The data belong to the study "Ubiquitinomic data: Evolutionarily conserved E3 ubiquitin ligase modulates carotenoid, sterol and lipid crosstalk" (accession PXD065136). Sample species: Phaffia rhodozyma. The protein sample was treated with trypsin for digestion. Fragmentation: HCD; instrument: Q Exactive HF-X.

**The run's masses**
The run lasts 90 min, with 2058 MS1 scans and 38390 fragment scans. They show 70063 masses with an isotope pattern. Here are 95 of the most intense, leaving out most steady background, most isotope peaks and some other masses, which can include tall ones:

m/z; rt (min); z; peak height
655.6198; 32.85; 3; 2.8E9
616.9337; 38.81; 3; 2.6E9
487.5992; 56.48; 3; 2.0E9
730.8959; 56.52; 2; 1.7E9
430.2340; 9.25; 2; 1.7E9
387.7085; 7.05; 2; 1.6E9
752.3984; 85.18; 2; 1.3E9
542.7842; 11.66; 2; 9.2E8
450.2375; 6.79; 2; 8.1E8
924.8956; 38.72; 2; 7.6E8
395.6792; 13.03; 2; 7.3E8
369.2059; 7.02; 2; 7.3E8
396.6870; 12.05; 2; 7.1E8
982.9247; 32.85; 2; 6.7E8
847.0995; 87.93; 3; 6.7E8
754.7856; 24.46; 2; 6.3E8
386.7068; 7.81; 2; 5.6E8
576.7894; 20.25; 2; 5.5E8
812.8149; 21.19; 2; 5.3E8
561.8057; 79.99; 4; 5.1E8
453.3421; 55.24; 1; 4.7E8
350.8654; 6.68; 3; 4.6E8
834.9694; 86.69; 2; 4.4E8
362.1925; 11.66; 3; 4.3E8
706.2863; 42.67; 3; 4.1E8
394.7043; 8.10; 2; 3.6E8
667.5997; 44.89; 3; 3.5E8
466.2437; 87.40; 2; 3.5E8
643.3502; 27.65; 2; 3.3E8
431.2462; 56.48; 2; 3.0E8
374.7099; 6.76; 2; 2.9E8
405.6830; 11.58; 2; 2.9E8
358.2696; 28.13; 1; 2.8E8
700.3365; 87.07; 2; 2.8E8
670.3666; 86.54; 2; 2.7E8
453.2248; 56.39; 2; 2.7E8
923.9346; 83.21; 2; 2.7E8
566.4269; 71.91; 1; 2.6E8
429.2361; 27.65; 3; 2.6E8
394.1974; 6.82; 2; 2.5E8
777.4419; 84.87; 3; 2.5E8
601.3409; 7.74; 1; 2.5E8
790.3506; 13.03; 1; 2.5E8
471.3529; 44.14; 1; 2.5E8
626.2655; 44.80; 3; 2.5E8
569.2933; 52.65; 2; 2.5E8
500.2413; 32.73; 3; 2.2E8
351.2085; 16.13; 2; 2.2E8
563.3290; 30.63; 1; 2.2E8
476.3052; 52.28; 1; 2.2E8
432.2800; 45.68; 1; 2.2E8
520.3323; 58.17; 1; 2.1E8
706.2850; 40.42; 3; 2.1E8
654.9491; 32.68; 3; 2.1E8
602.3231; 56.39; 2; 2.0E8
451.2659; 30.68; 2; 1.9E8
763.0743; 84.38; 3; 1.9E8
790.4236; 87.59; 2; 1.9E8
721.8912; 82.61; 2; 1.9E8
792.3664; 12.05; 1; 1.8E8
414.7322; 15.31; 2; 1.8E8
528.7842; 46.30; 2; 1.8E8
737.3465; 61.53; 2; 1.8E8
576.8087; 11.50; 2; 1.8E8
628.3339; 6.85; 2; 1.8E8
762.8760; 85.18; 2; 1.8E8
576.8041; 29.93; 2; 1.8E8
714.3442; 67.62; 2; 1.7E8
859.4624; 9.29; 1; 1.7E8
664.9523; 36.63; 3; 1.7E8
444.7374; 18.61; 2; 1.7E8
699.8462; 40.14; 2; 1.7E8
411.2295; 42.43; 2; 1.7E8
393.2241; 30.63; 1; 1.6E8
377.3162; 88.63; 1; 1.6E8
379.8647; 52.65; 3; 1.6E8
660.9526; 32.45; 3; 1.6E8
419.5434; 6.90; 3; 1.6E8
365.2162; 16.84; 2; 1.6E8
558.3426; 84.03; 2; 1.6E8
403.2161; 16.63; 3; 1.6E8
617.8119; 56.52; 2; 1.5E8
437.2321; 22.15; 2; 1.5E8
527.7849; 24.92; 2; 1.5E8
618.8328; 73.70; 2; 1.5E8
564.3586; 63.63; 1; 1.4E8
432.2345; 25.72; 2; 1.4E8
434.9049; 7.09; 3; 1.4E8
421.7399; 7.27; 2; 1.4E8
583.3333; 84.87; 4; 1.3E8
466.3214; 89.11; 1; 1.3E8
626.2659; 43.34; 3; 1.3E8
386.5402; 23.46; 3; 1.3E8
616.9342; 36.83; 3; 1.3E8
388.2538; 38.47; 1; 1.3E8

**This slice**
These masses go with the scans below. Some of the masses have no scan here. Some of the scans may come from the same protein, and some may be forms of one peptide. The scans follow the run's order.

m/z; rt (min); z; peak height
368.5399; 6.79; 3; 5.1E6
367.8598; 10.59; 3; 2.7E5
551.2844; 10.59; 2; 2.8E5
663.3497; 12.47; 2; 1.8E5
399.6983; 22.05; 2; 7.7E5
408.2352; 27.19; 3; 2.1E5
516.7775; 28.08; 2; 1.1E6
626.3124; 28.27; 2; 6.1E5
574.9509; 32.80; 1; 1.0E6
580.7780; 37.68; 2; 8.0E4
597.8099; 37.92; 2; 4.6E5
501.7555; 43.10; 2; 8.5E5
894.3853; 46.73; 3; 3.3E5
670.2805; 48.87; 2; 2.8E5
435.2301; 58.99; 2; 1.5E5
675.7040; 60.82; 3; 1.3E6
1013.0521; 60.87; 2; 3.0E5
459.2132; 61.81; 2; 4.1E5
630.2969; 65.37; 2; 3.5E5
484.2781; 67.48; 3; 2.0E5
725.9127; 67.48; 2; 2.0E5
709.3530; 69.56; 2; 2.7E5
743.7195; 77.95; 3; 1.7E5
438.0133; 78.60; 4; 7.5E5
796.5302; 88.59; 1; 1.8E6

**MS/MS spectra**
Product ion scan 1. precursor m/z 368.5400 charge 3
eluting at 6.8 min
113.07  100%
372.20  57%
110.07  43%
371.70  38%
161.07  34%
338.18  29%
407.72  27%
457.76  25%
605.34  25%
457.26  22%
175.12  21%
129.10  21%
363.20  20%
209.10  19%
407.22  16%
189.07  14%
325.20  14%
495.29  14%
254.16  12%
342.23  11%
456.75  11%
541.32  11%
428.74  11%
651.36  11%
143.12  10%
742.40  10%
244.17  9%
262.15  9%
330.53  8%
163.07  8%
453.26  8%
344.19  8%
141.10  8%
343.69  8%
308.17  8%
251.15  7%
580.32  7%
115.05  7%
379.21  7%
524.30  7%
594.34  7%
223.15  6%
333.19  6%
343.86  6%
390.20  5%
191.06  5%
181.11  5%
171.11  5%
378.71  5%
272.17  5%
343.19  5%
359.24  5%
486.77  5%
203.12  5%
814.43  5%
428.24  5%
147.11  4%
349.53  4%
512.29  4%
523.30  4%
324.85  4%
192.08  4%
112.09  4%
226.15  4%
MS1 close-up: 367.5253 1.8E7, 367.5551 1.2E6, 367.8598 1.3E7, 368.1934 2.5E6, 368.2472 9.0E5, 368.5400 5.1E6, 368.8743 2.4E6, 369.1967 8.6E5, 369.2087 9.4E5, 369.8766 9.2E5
Best candidate: RPAQAK(+114.04)YR
Confidence: 0.90
Annotation: immonium R-NH3 (112.09) | y1 (175.12) | b2 (254.16) | b3-NH3 (308.17) | b3 (325.20) | y2 (338.18) | b4 (453.26) | b5 (524.30) | y3 (580.32) | y4 (651.36)

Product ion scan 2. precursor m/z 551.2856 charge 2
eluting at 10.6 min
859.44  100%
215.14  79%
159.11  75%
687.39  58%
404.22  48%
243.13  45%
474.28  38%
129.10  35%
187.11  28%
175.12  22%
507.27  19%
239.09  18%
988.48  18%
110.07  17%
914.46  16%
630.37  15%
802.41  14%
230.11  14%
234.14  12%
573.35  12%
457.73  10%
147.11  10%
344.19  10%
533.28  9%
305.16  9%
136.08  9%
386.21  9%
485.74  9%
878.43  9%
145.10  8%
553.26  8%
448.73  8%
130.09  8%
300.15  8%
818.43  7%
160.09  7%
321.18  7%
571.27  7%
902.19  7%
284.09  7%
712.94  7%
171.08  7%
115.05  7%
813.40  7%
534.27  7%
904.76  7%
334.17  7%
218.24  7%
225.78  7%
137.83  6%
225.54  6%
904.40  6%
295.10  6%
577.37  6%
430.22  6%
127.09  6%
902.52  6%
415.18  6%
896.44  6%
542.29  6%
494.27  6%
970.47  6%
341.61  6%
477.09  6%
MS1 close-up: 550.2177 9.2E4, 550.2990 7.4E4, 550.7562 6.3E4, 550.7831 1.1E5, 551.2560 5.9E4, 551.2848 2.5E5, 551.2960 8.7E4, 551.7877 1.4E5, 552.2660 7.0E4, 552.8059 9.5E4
Best candidate: LEGDGGVGK(+114.04)R
Confidence: 0.99
Annotation: internal GG (115.05) | y1 (175.12) | a2 (215.14) | b2 (243.13) | b3 (300.15) | b4 (415.18) | y8^2 (430.22) | y3 (474.28) | y9-H2O^2 (485.74) | y4 (573.35) | y5 (630.37) | y6 (687.39) | y7 (802.41) | y8 (859.44) | y9-H2O (970.47) | y9 (988.48)

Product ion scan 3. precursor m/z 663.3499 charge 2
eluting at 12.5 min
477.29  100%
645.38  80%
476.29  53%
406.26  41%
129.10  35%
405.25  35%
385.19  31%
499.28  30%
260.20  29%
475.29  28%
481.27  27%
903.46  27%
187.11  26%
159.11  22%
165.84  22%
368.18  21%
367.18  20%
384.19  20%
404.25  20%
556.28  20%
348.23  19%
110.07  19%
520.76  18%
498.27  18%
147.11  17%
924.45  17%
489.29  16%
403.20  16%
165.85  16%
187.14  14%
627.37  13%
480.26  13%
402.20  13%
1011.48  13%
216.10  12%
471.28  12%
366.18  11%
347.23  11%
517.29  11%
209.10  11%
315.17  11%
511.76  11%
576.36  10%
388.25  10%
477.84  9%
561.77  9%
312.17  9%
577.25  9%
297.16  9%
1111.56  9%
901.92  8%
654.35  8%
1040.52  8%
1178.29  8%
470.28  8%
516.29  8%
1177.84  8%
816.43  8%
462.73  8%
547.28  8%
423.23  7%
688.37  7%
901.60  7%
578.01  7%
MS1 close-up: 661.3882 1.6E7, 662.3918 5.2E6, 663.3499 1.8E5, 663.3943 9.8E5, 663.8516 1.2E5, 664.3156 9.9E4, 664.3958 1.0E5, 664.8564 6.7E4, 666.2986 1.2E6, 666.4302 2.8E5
Best candidate: TIAHSQSQAINR
Confidence: 0.99
Annotation: immonium H (110.07) | a2 (187.14) | b4 (423.23) | b9^2 (462.73) | y9-H2O^2 (511.76) | y9^2 (520.76) | y10-H2O^2 (547.28) | y10^2 (556.28) | precursor-H2O^2 (654.35) | y6 (688.37) | y7 (816.43) | y8 (903.46) | b9 (924.45) | y9 (1040.52) | y10 (1111.56)

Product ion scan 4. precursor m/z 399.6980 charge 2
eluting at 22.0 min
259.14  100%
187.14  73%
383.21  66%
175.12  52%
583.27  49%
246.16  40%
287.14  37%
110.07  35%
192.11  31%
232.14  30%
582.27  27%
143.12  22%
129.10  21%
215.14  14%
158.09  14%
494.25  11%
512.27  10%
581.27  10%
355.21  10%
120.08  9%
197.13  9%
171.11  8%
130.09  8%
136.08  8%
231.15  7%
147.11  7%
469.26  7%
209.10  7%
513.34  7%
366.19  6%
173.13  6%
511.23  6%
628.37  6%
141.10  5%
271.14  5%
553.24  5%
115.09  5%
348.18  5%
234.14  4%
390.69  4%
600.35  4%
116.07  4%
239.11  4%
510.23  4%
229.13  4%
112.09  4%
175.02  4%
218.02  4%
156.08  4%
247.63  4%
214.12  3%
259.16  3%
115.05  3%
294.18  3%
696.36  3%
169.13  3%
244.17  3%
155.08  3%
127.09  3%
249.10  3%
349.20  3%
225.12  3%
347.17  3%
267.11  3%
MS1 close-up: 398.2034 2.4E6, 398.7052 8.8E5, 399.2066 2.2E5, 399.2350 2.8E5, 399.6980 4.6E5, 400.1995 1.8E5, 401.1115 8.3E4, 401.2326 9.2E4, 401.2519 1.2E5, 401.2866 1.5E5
Best candidate: not identified

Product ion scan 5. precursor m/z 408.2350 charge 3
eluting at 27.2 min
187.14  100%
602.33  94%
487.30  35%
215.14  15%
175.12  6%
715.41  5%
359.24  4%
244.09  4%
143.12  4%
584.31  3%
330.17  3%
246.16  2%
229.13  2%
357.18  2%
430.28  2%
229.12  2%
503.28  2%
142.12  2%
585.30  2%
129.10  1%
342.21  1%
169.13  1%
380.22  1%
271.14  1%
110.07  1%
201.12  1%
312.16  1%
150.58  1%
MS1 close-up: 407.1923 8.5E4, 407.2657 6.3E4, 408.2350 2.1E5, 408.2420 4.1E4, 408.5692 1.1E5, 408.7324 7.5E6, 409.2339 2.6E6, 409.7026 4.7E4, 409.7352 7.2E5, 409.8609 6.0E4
Best candidate: HVNIGDVVKK(+114.04)
Confidence: 0.30
Other contenders: HVNIGDVVK(+114.04)K 0.15; KTTLDRSVFR 0.05; another sequence or form 0.50
Annotation for the leading candidate: immonium H (110.07) | y6^2 (380.22) | b5-H2O (503.28)
Another precursor seems to contribute: TLDGAIAR, charge 2, m/z 408.73; its peaks: y1 (175.12) | b2 (215.14) | y2 (246.16) | b3 (330.17) | y3 (359.24) | y4 (430.28) | y5 (487.30) | y6 (602.33) | y7 (715.41)

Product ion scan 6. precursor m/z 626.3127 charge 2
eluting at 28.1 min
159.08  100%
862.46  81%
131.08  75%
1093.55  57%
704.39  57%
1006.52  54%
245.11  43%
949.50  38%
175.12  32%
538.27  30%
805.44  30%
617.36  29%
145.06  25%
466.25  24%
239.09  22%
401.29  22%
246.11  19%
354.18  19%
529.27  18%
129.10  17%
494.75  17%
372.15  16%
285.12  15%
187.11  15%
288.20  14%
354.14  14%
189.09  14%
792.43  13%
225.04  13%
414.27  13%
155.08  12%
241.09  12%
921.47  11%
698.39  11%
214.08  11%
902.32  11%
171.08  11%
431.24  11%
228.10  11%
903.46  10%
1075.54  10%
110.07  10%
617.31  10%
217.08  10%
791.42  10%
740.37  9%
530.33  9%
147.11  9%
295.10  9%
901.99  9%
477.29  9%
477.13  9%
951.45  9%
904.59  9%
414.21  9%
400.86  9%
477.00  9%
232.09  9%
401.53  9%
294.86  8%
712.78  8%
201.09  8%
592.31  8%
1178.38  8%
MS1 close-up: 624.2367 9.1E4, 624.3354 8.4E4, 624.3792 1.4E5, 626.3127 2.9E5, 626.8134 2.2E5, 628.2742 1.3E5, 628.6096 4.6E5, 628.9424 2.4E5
Best candidate: SASGSGTSSEILR
Confidence: 0.99
Annotation: a2 (131.08) | internal SG (145.06) | b2 (159.08) | internal TS-H2O (171.08) | y1 (175.12) | internal TS (189.09) | internal SGS-H2O (214.08) | internal SE (217.08) | b3-H2O (228.10) | internal SGS (232.09) | b3 (246.11) | b4-H2O (285.12) | y2 (288.20) | b5-H2O (372.15) | y3 (401.29) | y9-H2O^2 (466.25) | y10-H2O^2 (494.75) | y4 (530.33) | y11-H2O^2 (538.27) | precursor-H2O^2 (617.31) | y5 (617.36) | y6 (704.39) | y7 (805.44) | y8 (862.46) | y9 (949.50) | y10 (1006.52) | y11-H2O (1075.54) | y11 (1093.55)

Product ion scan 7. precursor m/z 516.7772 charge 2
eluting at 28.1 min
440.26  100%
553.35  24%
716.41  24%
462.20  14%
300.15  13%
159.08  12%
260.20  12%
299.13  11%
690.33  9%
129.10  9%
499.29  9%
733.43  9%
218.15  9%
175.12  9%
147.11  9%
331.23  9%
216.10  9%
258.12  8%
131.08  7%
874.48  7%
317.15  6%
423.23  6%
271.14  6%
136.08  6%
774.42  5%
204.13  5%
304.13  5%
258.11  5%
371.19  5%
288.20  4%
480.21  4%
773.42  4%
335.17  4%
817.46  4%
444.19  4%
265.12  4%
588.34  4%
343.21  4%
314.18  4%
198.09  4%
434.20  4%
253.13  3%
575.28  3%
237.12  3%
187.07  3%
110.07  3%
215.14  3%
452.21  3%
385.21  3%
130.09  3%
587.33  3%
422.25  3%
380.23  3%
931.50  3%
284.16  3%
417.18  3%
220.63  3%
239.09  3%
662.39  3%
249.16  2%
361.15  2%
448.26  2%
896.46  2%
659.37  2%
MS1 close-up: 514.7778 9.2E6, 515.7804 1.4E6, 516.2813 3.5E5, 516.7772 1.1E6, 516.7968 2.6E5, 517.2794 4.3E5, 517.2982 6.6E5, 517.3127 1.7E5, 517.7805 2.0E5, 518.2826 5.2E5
Best candidate: TGGTYIPPAR
Confidence: 0.99
Annotation: a2 (131.08) | immonium Y (136.08) | b2 (159.08) | y1 (175.12) | b3-H2O (198.09) | b3 (216.10) | internal TY-CO (237.12) | internal TY (265.12) | b4-H2O (299.13) | b4 (317.15) | y3 (343.21) | y4-H2O (422.25) | y4-NH3 (423.23) | y4 (440.26) | a5 (452.21) | b5-H2O (462.20) | b5 (480.21) | y5 (553.35) | b6-H2O (575.28) | y6 (716.41) | y7 (817.46) | y8 (874.48) | y9 (931.50)

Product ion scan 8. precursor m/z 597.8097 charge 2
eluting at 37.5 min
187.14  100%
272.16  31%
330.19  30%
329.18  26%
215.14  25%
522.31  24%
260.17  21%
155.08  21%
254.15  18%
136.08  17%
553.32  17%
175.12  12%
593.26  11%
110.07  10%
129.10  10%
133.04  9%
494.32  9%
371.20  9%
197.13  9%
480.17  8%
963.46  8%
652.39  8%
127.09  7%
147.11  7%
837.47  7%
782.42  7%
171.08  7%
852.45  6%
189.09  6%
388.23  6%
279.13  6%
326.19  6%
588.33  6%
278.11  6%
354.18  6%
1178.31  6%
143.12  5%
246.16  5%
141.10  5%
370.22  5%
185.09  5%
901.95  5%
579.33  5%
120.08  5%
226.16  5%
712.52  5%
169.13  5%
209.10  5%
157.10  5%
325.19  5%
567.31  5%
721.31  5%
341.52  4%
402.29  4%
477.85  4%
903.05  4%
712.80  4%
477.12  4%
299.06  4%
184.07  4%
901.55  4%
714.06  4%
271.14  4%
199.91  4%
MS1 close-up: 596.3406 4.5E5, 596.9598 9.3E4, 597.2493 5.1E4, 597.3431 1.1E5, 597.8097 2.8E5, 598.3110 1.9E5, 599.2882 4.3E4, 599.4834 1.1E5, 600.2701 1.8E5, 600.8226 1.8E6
Best candidate: unknown

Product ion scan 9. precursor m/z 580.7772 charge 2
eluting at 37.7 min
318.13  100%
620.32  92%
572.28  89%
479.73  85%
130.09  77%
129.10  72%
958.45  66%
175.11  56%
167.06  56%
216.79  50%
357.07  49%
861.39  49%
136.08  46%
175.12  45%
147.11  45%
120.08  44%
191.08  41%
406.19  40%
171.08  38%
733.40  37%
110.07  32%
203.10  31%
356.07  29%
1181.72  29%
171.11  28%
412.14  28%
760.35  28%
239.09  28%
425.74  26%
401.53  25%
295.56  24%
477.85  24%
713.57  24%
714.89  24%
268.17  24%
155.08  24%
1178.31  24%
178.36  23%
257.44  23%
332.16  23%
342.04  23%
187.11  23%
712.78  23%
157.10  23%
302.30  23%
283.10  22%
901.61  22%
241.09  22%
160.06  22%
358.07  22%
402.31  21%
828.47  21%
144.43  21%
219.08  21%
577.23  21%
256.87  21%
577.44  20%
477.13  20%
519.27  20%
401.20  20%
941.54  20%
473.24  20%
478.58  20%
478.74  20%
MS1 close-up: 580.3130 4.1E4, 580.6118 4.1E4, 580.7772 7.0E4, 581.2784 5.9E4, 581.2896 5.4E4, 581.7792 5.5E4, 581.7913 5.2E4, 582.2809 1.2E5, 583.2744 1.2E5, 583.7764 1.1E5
Best candidate: TTPTDSFYTK
Confidence: 0.90
Annotation: immonium F (120.08) | y1-H2O (129.10) | y1-NH3 (130.09) | immonium Y (136.08) | y1 (147.11) | a2 (175.11) | b2 (203.10) | b4 (401.20) | y8^2 (479.73) | y6 (760.35) | y7 (861.39) | y8 (958.45)
Another precursor seems to contribute: QGNELTIAC(+57.02)R, charge 2, m/z 581.29; its peaks: y1 (175.12) | y3 (406.19) | y4 (519.27) | y5 (620.32) | y6 (733.40)

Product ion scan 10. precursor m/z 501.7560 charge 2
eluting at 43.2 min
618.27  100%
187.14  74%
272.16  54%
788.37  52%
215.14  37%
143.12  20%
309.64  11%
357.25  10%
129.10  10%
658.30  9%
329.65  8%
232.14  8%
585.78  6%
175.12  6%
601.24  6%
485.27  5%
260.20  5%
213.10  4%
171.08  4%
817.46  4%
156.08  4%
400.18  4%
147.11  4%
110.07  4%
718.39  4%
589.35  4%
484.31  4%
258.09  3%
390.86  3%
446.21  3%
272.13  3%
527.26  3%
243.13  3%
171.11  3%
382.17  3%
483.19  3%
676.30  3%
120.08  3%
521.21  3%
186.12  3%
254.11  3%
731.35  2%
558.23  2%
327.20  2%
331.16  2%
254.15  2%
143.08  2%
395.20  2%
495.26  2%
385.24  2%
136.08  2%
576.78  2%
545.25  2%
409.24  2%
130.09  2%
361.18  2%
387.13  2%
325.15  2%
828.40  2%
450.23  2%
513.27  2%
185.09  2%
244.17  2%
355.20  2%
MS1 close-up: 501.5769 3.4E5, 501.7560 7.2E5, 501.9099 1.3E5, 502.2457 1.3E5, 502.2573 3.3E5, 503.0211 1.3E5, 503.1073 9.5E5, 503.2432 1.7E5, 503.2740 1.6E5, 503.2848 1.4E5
Best candidate: TLGIPC(+57.02)EGR
Confidence: 0.99
Annotation: internal LG-CO (143.12) | internal LG (171.11) | y1 (175.12) | a2 (187.14) | b2 (215.14) | y2 (232.14) | a3 (244.17) | b3-H2O (254.15) | internal PC(+57.02) (258.09) | b3 (272.16) | y5^2 (309.64) | a4 (357.25) | y3 (361.18) | b4 (385.24) | internal PC(+57.02)E (387.13) | y4 (521.21) | y5-NH3 (601.24) | y5 (618.27) | y6 (731.35) | y7 (788.37)

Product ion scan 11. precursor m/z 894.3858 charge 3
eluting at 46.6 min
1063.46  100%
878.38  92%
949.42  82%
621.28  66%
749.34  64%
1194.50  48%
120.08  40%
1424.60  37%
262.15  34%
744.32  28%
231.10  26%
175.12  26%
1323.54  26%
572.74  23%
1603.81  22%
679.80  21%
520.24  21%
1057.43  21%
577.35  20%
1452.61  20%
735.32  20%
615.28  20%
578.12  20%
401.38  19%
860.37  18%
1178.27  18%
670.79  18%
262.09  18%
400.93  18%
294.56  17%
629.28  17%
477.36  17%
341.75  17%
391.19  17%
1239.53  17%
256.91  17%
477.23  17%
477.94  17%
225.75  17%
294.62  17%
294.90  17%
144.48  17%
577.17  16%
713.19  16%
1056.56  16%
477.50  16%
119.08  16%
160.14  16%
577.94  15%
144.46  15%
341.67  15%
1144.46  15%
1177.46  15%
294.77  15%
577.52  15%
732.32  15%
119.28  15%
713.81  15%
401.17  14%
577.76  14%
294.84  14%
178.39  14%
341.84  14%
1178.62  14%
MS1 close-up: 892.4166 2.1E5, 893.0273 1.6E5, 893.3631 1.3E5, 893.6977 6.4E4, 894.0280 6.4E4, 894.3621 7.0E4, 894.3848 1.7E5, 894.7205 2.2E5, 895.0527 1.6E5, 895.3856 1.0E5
Best candidate: FGDDK(+114.04)HDGASITEMNAEQTEESR
Confidence: 0.99
Annotation: immonium F (120.08) | y1 (175.12) | internal TE (231.10) | y2 (262.15) | y3 (391.19) | y4 (520.24) | b10^2 (572.74) | y5 (621.28) | b11^2 (629.28) | b12-H2O^2 (670.79) | b12^2 (679.80) | y6-NH3 (732.32) | b13-H2O^2 (735.32) | b13^2 (744.32) | y6 (749.34) | y7-H2O (860.37) | y7 (878.38) | y8 (949.42) | b9 (1057.43) | y9 (1063.46) | b10 (1144.46) | y10 (1194.50) | b11-H2O (1239.53) | y11 (1323.54) | y12 (1424.60)

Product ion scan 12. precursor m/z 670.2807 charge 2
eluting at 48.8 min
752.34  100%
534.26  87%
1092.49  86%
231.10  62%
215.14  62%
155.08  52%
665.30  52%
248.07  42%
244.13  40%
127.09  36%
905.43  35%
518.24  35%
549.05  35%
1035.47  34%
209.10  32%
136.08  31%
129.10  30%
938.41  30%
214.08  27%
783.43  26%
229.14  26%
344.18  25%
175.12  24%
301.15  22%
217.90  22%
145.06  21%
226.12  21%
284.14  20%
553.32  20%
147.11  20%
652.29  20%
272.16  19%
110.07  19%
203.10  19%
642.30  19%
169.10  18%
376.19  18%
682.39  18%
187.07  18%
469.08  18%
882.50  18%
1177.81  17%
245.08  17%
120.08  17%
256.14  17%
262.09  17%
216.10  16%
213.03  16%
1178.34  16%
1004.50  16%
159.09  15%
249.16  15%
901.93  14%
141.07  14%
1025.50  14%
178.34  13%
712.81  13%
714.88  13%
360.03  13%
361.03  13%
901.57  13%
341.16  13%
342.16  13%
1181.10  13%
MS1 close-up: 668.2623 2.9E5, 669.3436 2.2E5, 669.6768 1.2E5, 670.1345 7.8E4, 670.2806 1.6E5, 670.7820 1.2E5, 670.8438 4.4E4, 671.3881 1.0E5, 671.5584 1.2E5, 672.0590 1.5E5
Best candidate: SC(+57.02)GPWSMGTSNR
Confidence: 0.99
Annotation: immonium W (159.09) | y1 (175.12) | b2 (248.07) | internal GPW (341.16) | y3 (376.19) | y9^2 (518.24) | y5 (534.26) | y6 (665.30) | y7 (752.34) | y8 (938.41) | y9 (1035.47) | y10 (1092.49)

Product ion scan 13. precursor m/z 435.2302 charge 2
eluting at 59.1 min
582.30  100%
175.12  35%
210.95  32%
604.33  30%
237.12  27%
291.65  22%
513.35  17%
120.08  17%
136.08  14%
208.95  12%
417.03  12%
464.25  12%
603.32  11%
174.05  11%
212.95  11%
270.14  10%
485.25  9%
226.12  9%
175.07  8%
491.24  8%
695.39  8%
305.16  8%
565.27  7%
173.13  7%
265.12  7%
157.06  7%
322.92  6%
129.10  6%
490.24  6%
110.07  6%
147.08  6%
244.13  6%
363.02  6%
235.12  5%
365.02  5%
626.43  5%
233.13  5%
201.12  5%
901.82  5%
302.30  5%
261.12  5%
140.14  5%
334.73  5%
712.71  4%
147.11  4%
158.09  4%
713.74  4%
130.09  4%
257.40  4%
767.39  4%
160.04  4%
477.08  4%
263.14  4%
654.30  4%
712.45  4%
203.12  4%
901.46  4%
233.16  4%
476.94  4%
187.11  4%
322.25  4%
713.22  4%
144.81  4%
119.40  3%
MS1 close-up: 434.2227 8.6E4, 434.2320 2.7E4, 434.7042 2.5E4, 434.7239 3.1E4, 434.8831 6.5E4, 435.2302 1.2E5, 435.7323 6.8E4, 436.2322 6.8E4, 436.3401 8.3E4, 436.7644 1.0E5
Best candidate: SSIPYFR
Confidence: 0.95
Annotation: immonium F (120.08) | immonium Y (136.08) | a2 (147.08) | b2-H2O (157.06) | y1-NH3 (158.09) | internal SI-CO (173.13) | b2 (175.07) | y1 (175.12) | internal SI (201.12) | internal PY-CO (233.13) | internal PY (261.12) | b3-H2O (270.14) | y4^2 (291.65) | y2-NH3 (305.16) | y3 (485.25) | y4-NH3 (565.27) | y4 (582.30) | y5 (695.39)

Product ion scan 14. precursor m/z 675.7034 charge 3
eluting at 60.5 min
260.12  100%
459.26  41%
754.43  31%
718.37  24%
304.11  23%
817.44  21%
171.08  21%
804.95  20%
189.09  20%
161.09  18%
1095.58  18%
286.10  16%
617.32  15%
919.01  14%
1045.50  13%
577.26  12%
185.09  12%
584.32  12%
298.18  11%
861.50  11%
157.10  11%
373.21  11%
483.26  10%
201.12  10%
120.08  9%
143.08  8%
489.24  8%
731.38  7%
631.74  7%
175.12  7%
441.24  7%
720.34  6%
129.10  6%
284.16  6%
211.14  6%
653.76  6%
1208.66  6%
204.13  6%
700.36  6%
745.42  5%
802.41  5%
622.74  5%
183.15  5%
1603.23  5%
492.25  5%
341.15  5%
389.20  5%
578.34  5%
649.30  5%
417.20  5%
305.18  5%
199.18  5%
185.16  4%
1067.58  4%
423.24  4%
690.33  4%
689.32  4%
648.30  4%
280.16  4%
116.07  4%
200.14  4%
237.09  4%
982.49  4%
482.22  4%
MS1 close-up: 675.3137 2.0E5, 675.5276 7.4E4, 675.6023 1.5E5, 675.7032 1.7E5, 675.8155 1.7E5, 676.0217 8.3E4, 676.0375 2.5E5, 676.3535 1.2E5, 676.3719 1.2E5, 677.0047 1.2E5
Best candidate: TSDLTPRPNIIVTGTPGTGK
Confidence: 0.99
Annotation: y1-H2O (129.10) | a2 (161.09) | b2-H2O (171.08) | b2 (189.09) | internal VT (201.12) | y2 (204.13) | internal TGT (260.12) | b3-H2O (286.10) | b3 (304.11) | y3 (305.18) | a4 (389.20) | b4 (417.20) | y5-H2O (441.24) | y5 (459.26) | y7 (617.32) | y8-H2O (700.36) | y8 (718.37) | y15-H2O^2 (745.42) | y15^2 (754.43) | y16^2 (804.95) | y9 (817.44) | y17^2 (861.50) | y18^2 (919.01) | b9 (982.49) | a10 (1067.58) | b10 (1095.58) | b11 (1208.66)

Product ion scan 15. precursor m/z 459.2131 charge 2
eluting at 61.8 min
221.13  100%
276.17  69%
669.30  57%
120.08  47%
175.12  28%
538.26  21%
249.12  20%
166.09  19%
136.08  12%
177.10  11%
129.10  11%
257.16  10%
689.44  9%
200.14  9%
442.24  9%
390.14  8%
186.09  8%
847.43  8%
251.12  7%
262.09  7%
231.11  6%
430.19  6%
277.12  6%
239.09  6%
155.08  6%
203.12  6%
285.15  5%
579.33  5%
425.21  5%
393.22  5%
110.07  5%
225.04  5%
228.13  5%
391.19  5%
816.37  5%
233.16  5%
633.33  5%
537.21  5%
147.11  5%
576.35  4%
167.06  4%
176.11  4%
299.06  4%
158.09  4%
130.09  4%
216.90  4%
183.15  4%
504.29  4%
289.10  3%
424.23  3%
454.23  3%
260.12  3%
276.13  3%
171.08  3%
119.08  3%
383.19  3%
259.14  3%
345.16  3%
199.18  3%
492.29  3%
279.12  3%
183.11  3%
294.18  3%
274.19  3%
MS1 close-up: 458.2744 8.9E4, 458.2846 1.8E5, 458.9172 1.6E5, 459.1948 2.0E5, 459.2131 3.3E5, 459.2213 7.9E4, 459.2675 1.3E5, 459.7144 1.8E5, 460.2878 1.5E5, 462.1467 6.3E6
Best candidate: TFMFDTR
Confidence: 0.99
Annotation: immonium F (120.08) | y1-NH3 (158.09) | y1 (175.12) | a2 (221.13) | b2-H2O (231.11) | b2 (249.12) | internal FM-CO (251.12) | y2-NH3 (259.14) | y2 (276.17) | internal FM (279.12) | y3 (391.19) | y4 (538.26) | y5 (669.30) | y6 (816.37)

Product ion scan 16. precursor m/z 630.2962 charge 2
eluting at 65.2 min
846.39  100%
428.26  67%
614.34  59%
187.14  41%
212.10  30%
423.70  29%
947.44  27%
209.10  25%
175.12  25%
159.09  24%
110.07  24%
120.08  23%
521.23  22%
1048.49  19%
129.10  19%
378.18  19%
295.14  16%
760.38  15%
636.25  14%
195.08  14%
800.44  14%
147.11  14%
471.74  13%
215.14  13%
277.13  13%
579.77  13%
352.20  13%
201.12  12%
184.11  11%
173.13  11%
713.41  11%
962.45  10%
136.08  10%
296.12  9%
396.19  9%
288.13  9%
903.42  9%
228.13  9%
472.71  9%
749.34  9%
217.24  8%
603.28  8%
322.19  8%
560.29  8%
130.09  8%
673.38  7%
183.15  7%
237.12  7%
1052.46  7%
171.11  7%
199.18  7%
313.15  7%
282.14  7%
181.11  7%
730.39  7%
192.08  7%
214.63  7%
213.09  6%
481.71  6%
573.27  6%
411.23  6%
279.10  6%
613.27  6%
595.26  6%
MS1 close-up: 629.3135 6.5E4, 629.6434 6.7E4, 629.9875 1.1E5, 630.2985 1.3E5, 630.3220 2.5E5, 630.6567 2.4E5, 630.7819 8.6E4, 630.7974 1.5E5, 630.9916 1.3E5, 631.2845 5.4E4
Best candidate: NPTTPLDC(+57.02)WR
Confidence: 0.99
Annotation: immonium W (159.09) | y1 (175.12) | a2 (184.11) | b2-NH3 (195.08) | b2 (212.10) | b3-H2O (295.14) | b3-NH3 (296.12) | b3 (313.15) | b4-H2O (396.19) | y6^2 (423.70) | y3 (521.23) | y9^2 (573.27) | y4 (636.25) | y5 (749.34) | y6 (846.39) | y7 (947.44) | y8 (1048.49)
Another precursor seems to contribute: TLHAHLGPDM(+15.99)SVWPVGR, charge 3, m/z 630.32; its peaks: b2 (215.14) | b3 (352.20) | y4 (428.26) | b5 (560.29) | y5 (614.34) | b6 (673.38) | y6 (713.41) | b7 (730.39) | y7 (800.44)

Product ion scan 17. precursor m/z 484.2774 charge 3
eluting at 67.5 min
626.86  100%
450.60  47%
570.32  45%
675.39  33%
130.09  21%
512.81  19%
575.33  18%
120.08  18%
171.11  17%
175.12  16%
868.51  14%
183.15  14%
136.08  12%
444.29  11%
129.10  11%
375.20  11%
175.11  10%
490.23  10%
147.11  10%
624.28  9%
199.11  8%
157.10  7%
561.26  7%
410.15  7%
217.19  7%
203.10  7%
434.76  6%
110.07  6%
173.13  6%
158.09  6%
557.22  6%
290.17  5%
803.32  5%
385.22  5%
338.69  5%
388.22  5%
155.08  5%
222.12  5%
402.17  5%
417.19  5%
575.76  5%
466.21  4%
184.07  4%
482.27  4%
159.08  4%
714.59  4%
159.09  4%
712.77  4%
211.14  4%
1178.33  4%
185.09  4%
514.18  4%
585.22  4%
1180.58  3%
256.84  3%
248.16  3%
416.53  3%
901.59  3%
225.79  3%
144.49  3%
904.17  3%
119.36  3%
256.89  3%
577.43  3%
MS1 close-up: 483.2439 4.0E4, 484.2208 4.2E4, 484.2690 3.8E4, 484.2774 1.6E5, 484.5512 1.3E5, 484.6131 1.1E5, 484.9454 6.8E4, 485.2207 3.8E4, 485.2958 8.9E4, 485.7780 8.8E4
Best candidate: TPLDRPPVMGVIR
Confidence: 0.99
Annotation: internal GV-CO (129.10) | internal GV (157.10) | y1-NH3 (158.09) | a2 (171.11) | y1 (175.12) | internal PL-CO (183.15) | b2 (199.11) | internal PL (211.14) | internal LDR (385.22) | y8^2 (434.76) | y4 (444.29) | y12^3 (450.60) | internal PLDR (482.27) | y9^2 (512.81) | y10^2 (570.32) | y5 (575.33) | y11^2 (626.86) | y12^2 (675.39) | y8 (868.51)

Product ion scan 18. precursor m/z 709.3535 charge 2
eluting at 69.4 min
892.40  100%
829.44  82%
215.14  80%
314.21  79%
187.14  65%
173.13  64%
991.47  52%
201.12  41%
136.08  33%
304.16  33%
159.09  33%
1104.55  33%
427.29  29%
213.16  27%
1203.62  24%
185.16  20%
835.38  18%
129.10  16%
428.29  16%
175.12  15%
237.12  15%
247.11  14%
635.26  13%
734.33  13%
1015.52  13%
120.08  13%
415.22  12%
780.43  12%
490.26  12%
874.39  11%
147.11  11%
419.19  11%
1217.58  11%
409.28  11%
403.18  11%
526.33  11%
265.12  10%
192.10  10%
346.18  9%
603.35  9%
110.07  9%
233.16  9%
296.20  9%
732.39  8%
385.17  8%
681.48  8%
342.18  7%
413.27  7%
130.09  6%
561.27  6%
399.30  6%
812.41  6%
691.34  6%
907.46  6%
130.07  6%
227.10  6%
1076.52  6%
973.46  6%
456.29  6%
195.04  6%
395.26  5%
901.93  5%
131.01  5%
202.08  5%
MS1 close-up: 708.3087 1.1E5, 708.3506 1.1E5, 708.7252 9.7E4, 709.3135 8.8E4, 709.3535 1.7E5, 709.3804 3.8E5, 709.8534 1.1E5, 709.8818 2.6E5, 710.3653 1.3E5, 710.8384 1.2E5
Best candidate: SLSDWPEINQTK
Confidence: 0.99
Annotation: y1-H2O (129.10) | y1-NH3 (130.09) | y1 (147.11) | immonium W (159.09) | a2 (173.13) | b2 (201.12) | b4-H2O (385.17) | b4 (403.18) | y7^2 (415.22) | y4 (490.26) | y5 (603.35) | y6 (732.39) | y7-NH3 (812.41) | y7 (829.44) | y8 (1015.52) | y10 (1217.58)
Another precursor seems to contribute: TIVLVGTVTDDER, charge 2, m/z 709.38; its peaks: y1 (175.12) | b2 (215.14) | y2 (304.16) | b3 (314.21) | y3 (419.19) | b4 (427.29) | y5 (635.26) | y6 (734.33) | y7 (835.38) | y8 (892.40) | y9 (991.47) | y10 (1104.55) | y11 (1203.62)

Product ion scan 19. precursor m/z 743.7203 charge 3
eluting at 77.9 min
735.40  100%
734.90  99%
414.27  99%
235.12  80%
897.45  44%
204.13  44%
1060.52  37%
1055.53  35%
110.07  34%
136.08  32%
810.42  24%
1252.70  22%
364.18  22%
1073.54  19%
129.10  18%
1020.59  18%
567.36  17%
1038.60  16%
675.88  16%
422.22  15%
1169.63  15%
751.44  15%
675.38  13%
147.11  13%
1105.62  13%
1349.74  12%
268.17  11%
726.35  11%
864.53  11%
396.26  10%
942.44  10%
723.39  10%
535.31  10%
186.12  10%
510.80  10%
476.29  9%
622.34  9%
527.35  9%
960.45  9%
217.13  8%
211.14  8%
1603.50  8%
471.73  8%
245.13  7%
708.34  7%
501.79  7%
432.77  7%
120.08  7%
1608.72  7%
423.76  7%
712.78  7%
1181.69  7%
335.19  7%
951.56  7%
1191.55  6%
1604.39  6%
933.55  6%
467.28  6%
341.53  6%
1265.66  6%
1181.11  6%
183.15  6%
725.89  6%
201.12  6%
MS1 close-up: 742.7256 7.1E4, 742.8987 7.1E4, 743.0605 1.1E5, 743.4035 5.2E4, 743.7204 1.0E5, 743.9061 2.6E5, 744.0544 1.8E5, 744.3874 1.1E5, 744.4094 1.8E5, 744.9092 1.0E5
Best candidate: TIRPVPSLSSMYSSTSLSSTK
Confidence: 0.99
Annotation: y1-H2O (129.10) | immonium Y (136.08) | y1 (147.11) | b3^2 (186.12) | y3 (335.19) | y4 (422.22) | b8-H2O^2 (423.76) | b8^2 (432.77) | b9-H2O^2 (467.28) | b9^2 (476.29) | b10-H2O^2 (510.80) | y5 (535.31) | b5 (567.36) | y6 (622.34) | y7 (723.39) | b7 (751.44) | y8 (810.42) | b8 (864.53) | y9 (897.45) | b9-H2O (933.55) | b9 (951.56) | b10-H2O (1020.59) | b10 (1038.60) | y10 (1060.52) | b11 (1169.63) | y11 (1191.55)
Another precursor seems to contribute: HPFTTQTFLPLGK, charge 2, m/z 743.91; its peaks: y2 (204.13) | b2 (235.12) | y4 (414.27) | y5 (527.35) | b8 (960.45) | b9 (1073.54) | y10 (1105.62) | y11 (1252.70) | y12 (1349.74)

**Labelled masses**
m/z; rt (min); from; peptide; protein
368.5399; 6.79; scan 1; RPAQAK(+114.04)YR; Phospholipase (A0A0F7SX15)
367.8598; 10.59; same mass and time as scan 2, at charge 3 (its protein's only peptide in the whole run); LEGDGGVGK(+114.04)R; Transport protein particle (TRAPP) complex subunit (A0A0F7SL71) (rests on one peptide)
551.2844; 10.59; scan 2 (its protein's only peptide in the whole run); LEGDGGVGK(+114.04)R; Transport protein particle (TRAPP) complex subunit (A0A0F7SL71) (rests on one peptide)
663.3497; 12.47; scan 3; TIAHSQSQAINR; Phospholipase (A0A0F7SX15)
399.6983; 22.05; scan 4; unassigned; -
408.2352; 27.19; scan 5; HVNIGDVVKK(+114.04) (only a guess); Adenylate kinase isoenzyme 6 homolog (A0A0F7SVG9), if the peptide is right
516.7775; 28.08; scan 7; TGGTYIPPAR; Mif4g-domain-containing protein (A0A0F7SL93)
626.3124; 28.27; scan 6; SASGSGTSSEILR; DUF1690 domain-containing protein (A0A0F7SPE5)
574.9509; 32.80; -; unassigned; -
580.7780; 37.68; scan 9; TTPTDSFYTK; Phospholipase (A0A0F7SX15)
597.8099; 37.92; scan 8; unassigned; -
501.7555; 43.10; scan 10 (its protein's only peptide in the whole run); TLGIPC(+57.02)EGR; Uncharacterized protein (A0A0F7SP89) (rests on one peptide)
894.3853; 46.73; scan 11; FGDDK(+114.04)HDGASITEMNAEQTEESR; Phospholipase (A0A0F7SX15)
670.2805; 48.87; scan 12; SC(+57.02)GPWSMGTSNR; Phospholipase (A0A0F7SX15)
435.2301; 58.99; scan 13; SSIPYFR; Phospholipase (A0A0F7SX15)
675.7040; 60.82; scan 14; TSDLTPRPNIIVTGTPGTGK; Adenylate kinase isoenzyme 6 homolog (A0A0F7SVG9)
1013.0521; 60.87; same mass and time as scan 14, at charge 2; TSDLTPRPNIIVTGTPGTGK; Adenylate kinase isoenzyme 6 homolog (A0A0F7SVG9)
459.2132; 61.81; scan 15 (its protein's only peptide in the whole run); TFMFDTR; Dynactin subunit 4 (A0A0F7SSP0) (rests on one peptide)
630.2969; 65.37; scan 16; NPTTPLDC(+57.02)WR; DUF1690 domain-containing protein (A0A0F7SPE5)
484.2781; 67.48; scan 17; TPLDRPPVMGVIR; START-like domain (A0A0F7SGI4)
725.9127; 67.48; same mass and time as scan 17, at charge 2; TPLDRPPVMGVIR; START-like domain (A0A0F7SGI4)
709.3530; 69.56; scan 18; SLSDWPEINQTK; DUF1690 domain-containing protein (A0A0F7SPE5)
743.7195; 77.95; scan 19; TIRPVPSLSSMYSSTSLSSTK; START-like domain (A0A0F7SGI4)
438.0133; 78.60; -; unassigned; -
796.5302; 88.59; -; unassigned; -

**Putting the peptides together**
- Scans 1, 3, 9, 11, 12 and 13: 6 peptides of Phospholipase (A0A0F7SX15, Phaffia rhodozyma). These scans cover residues 522-528, 729-751, 875-882, 909-918, 1095-1106 and 1366-1377 of its 1730 residues.
- Scans 6, 16 and 18: 3 peptides of DUF1690 domain-containing protein (A0A0F7SPE5, Phaffia rhodozyma). These scans cover residues 93-105, 123-134 and 144-153 of its 174 residues.
- Scans 17 and 19: 2 peptides of START-like domain (A0A0F7SGI4, Phaffia rhodozyma). These scans cover residues 975-987 and 1428-1448 of its 1891 residues.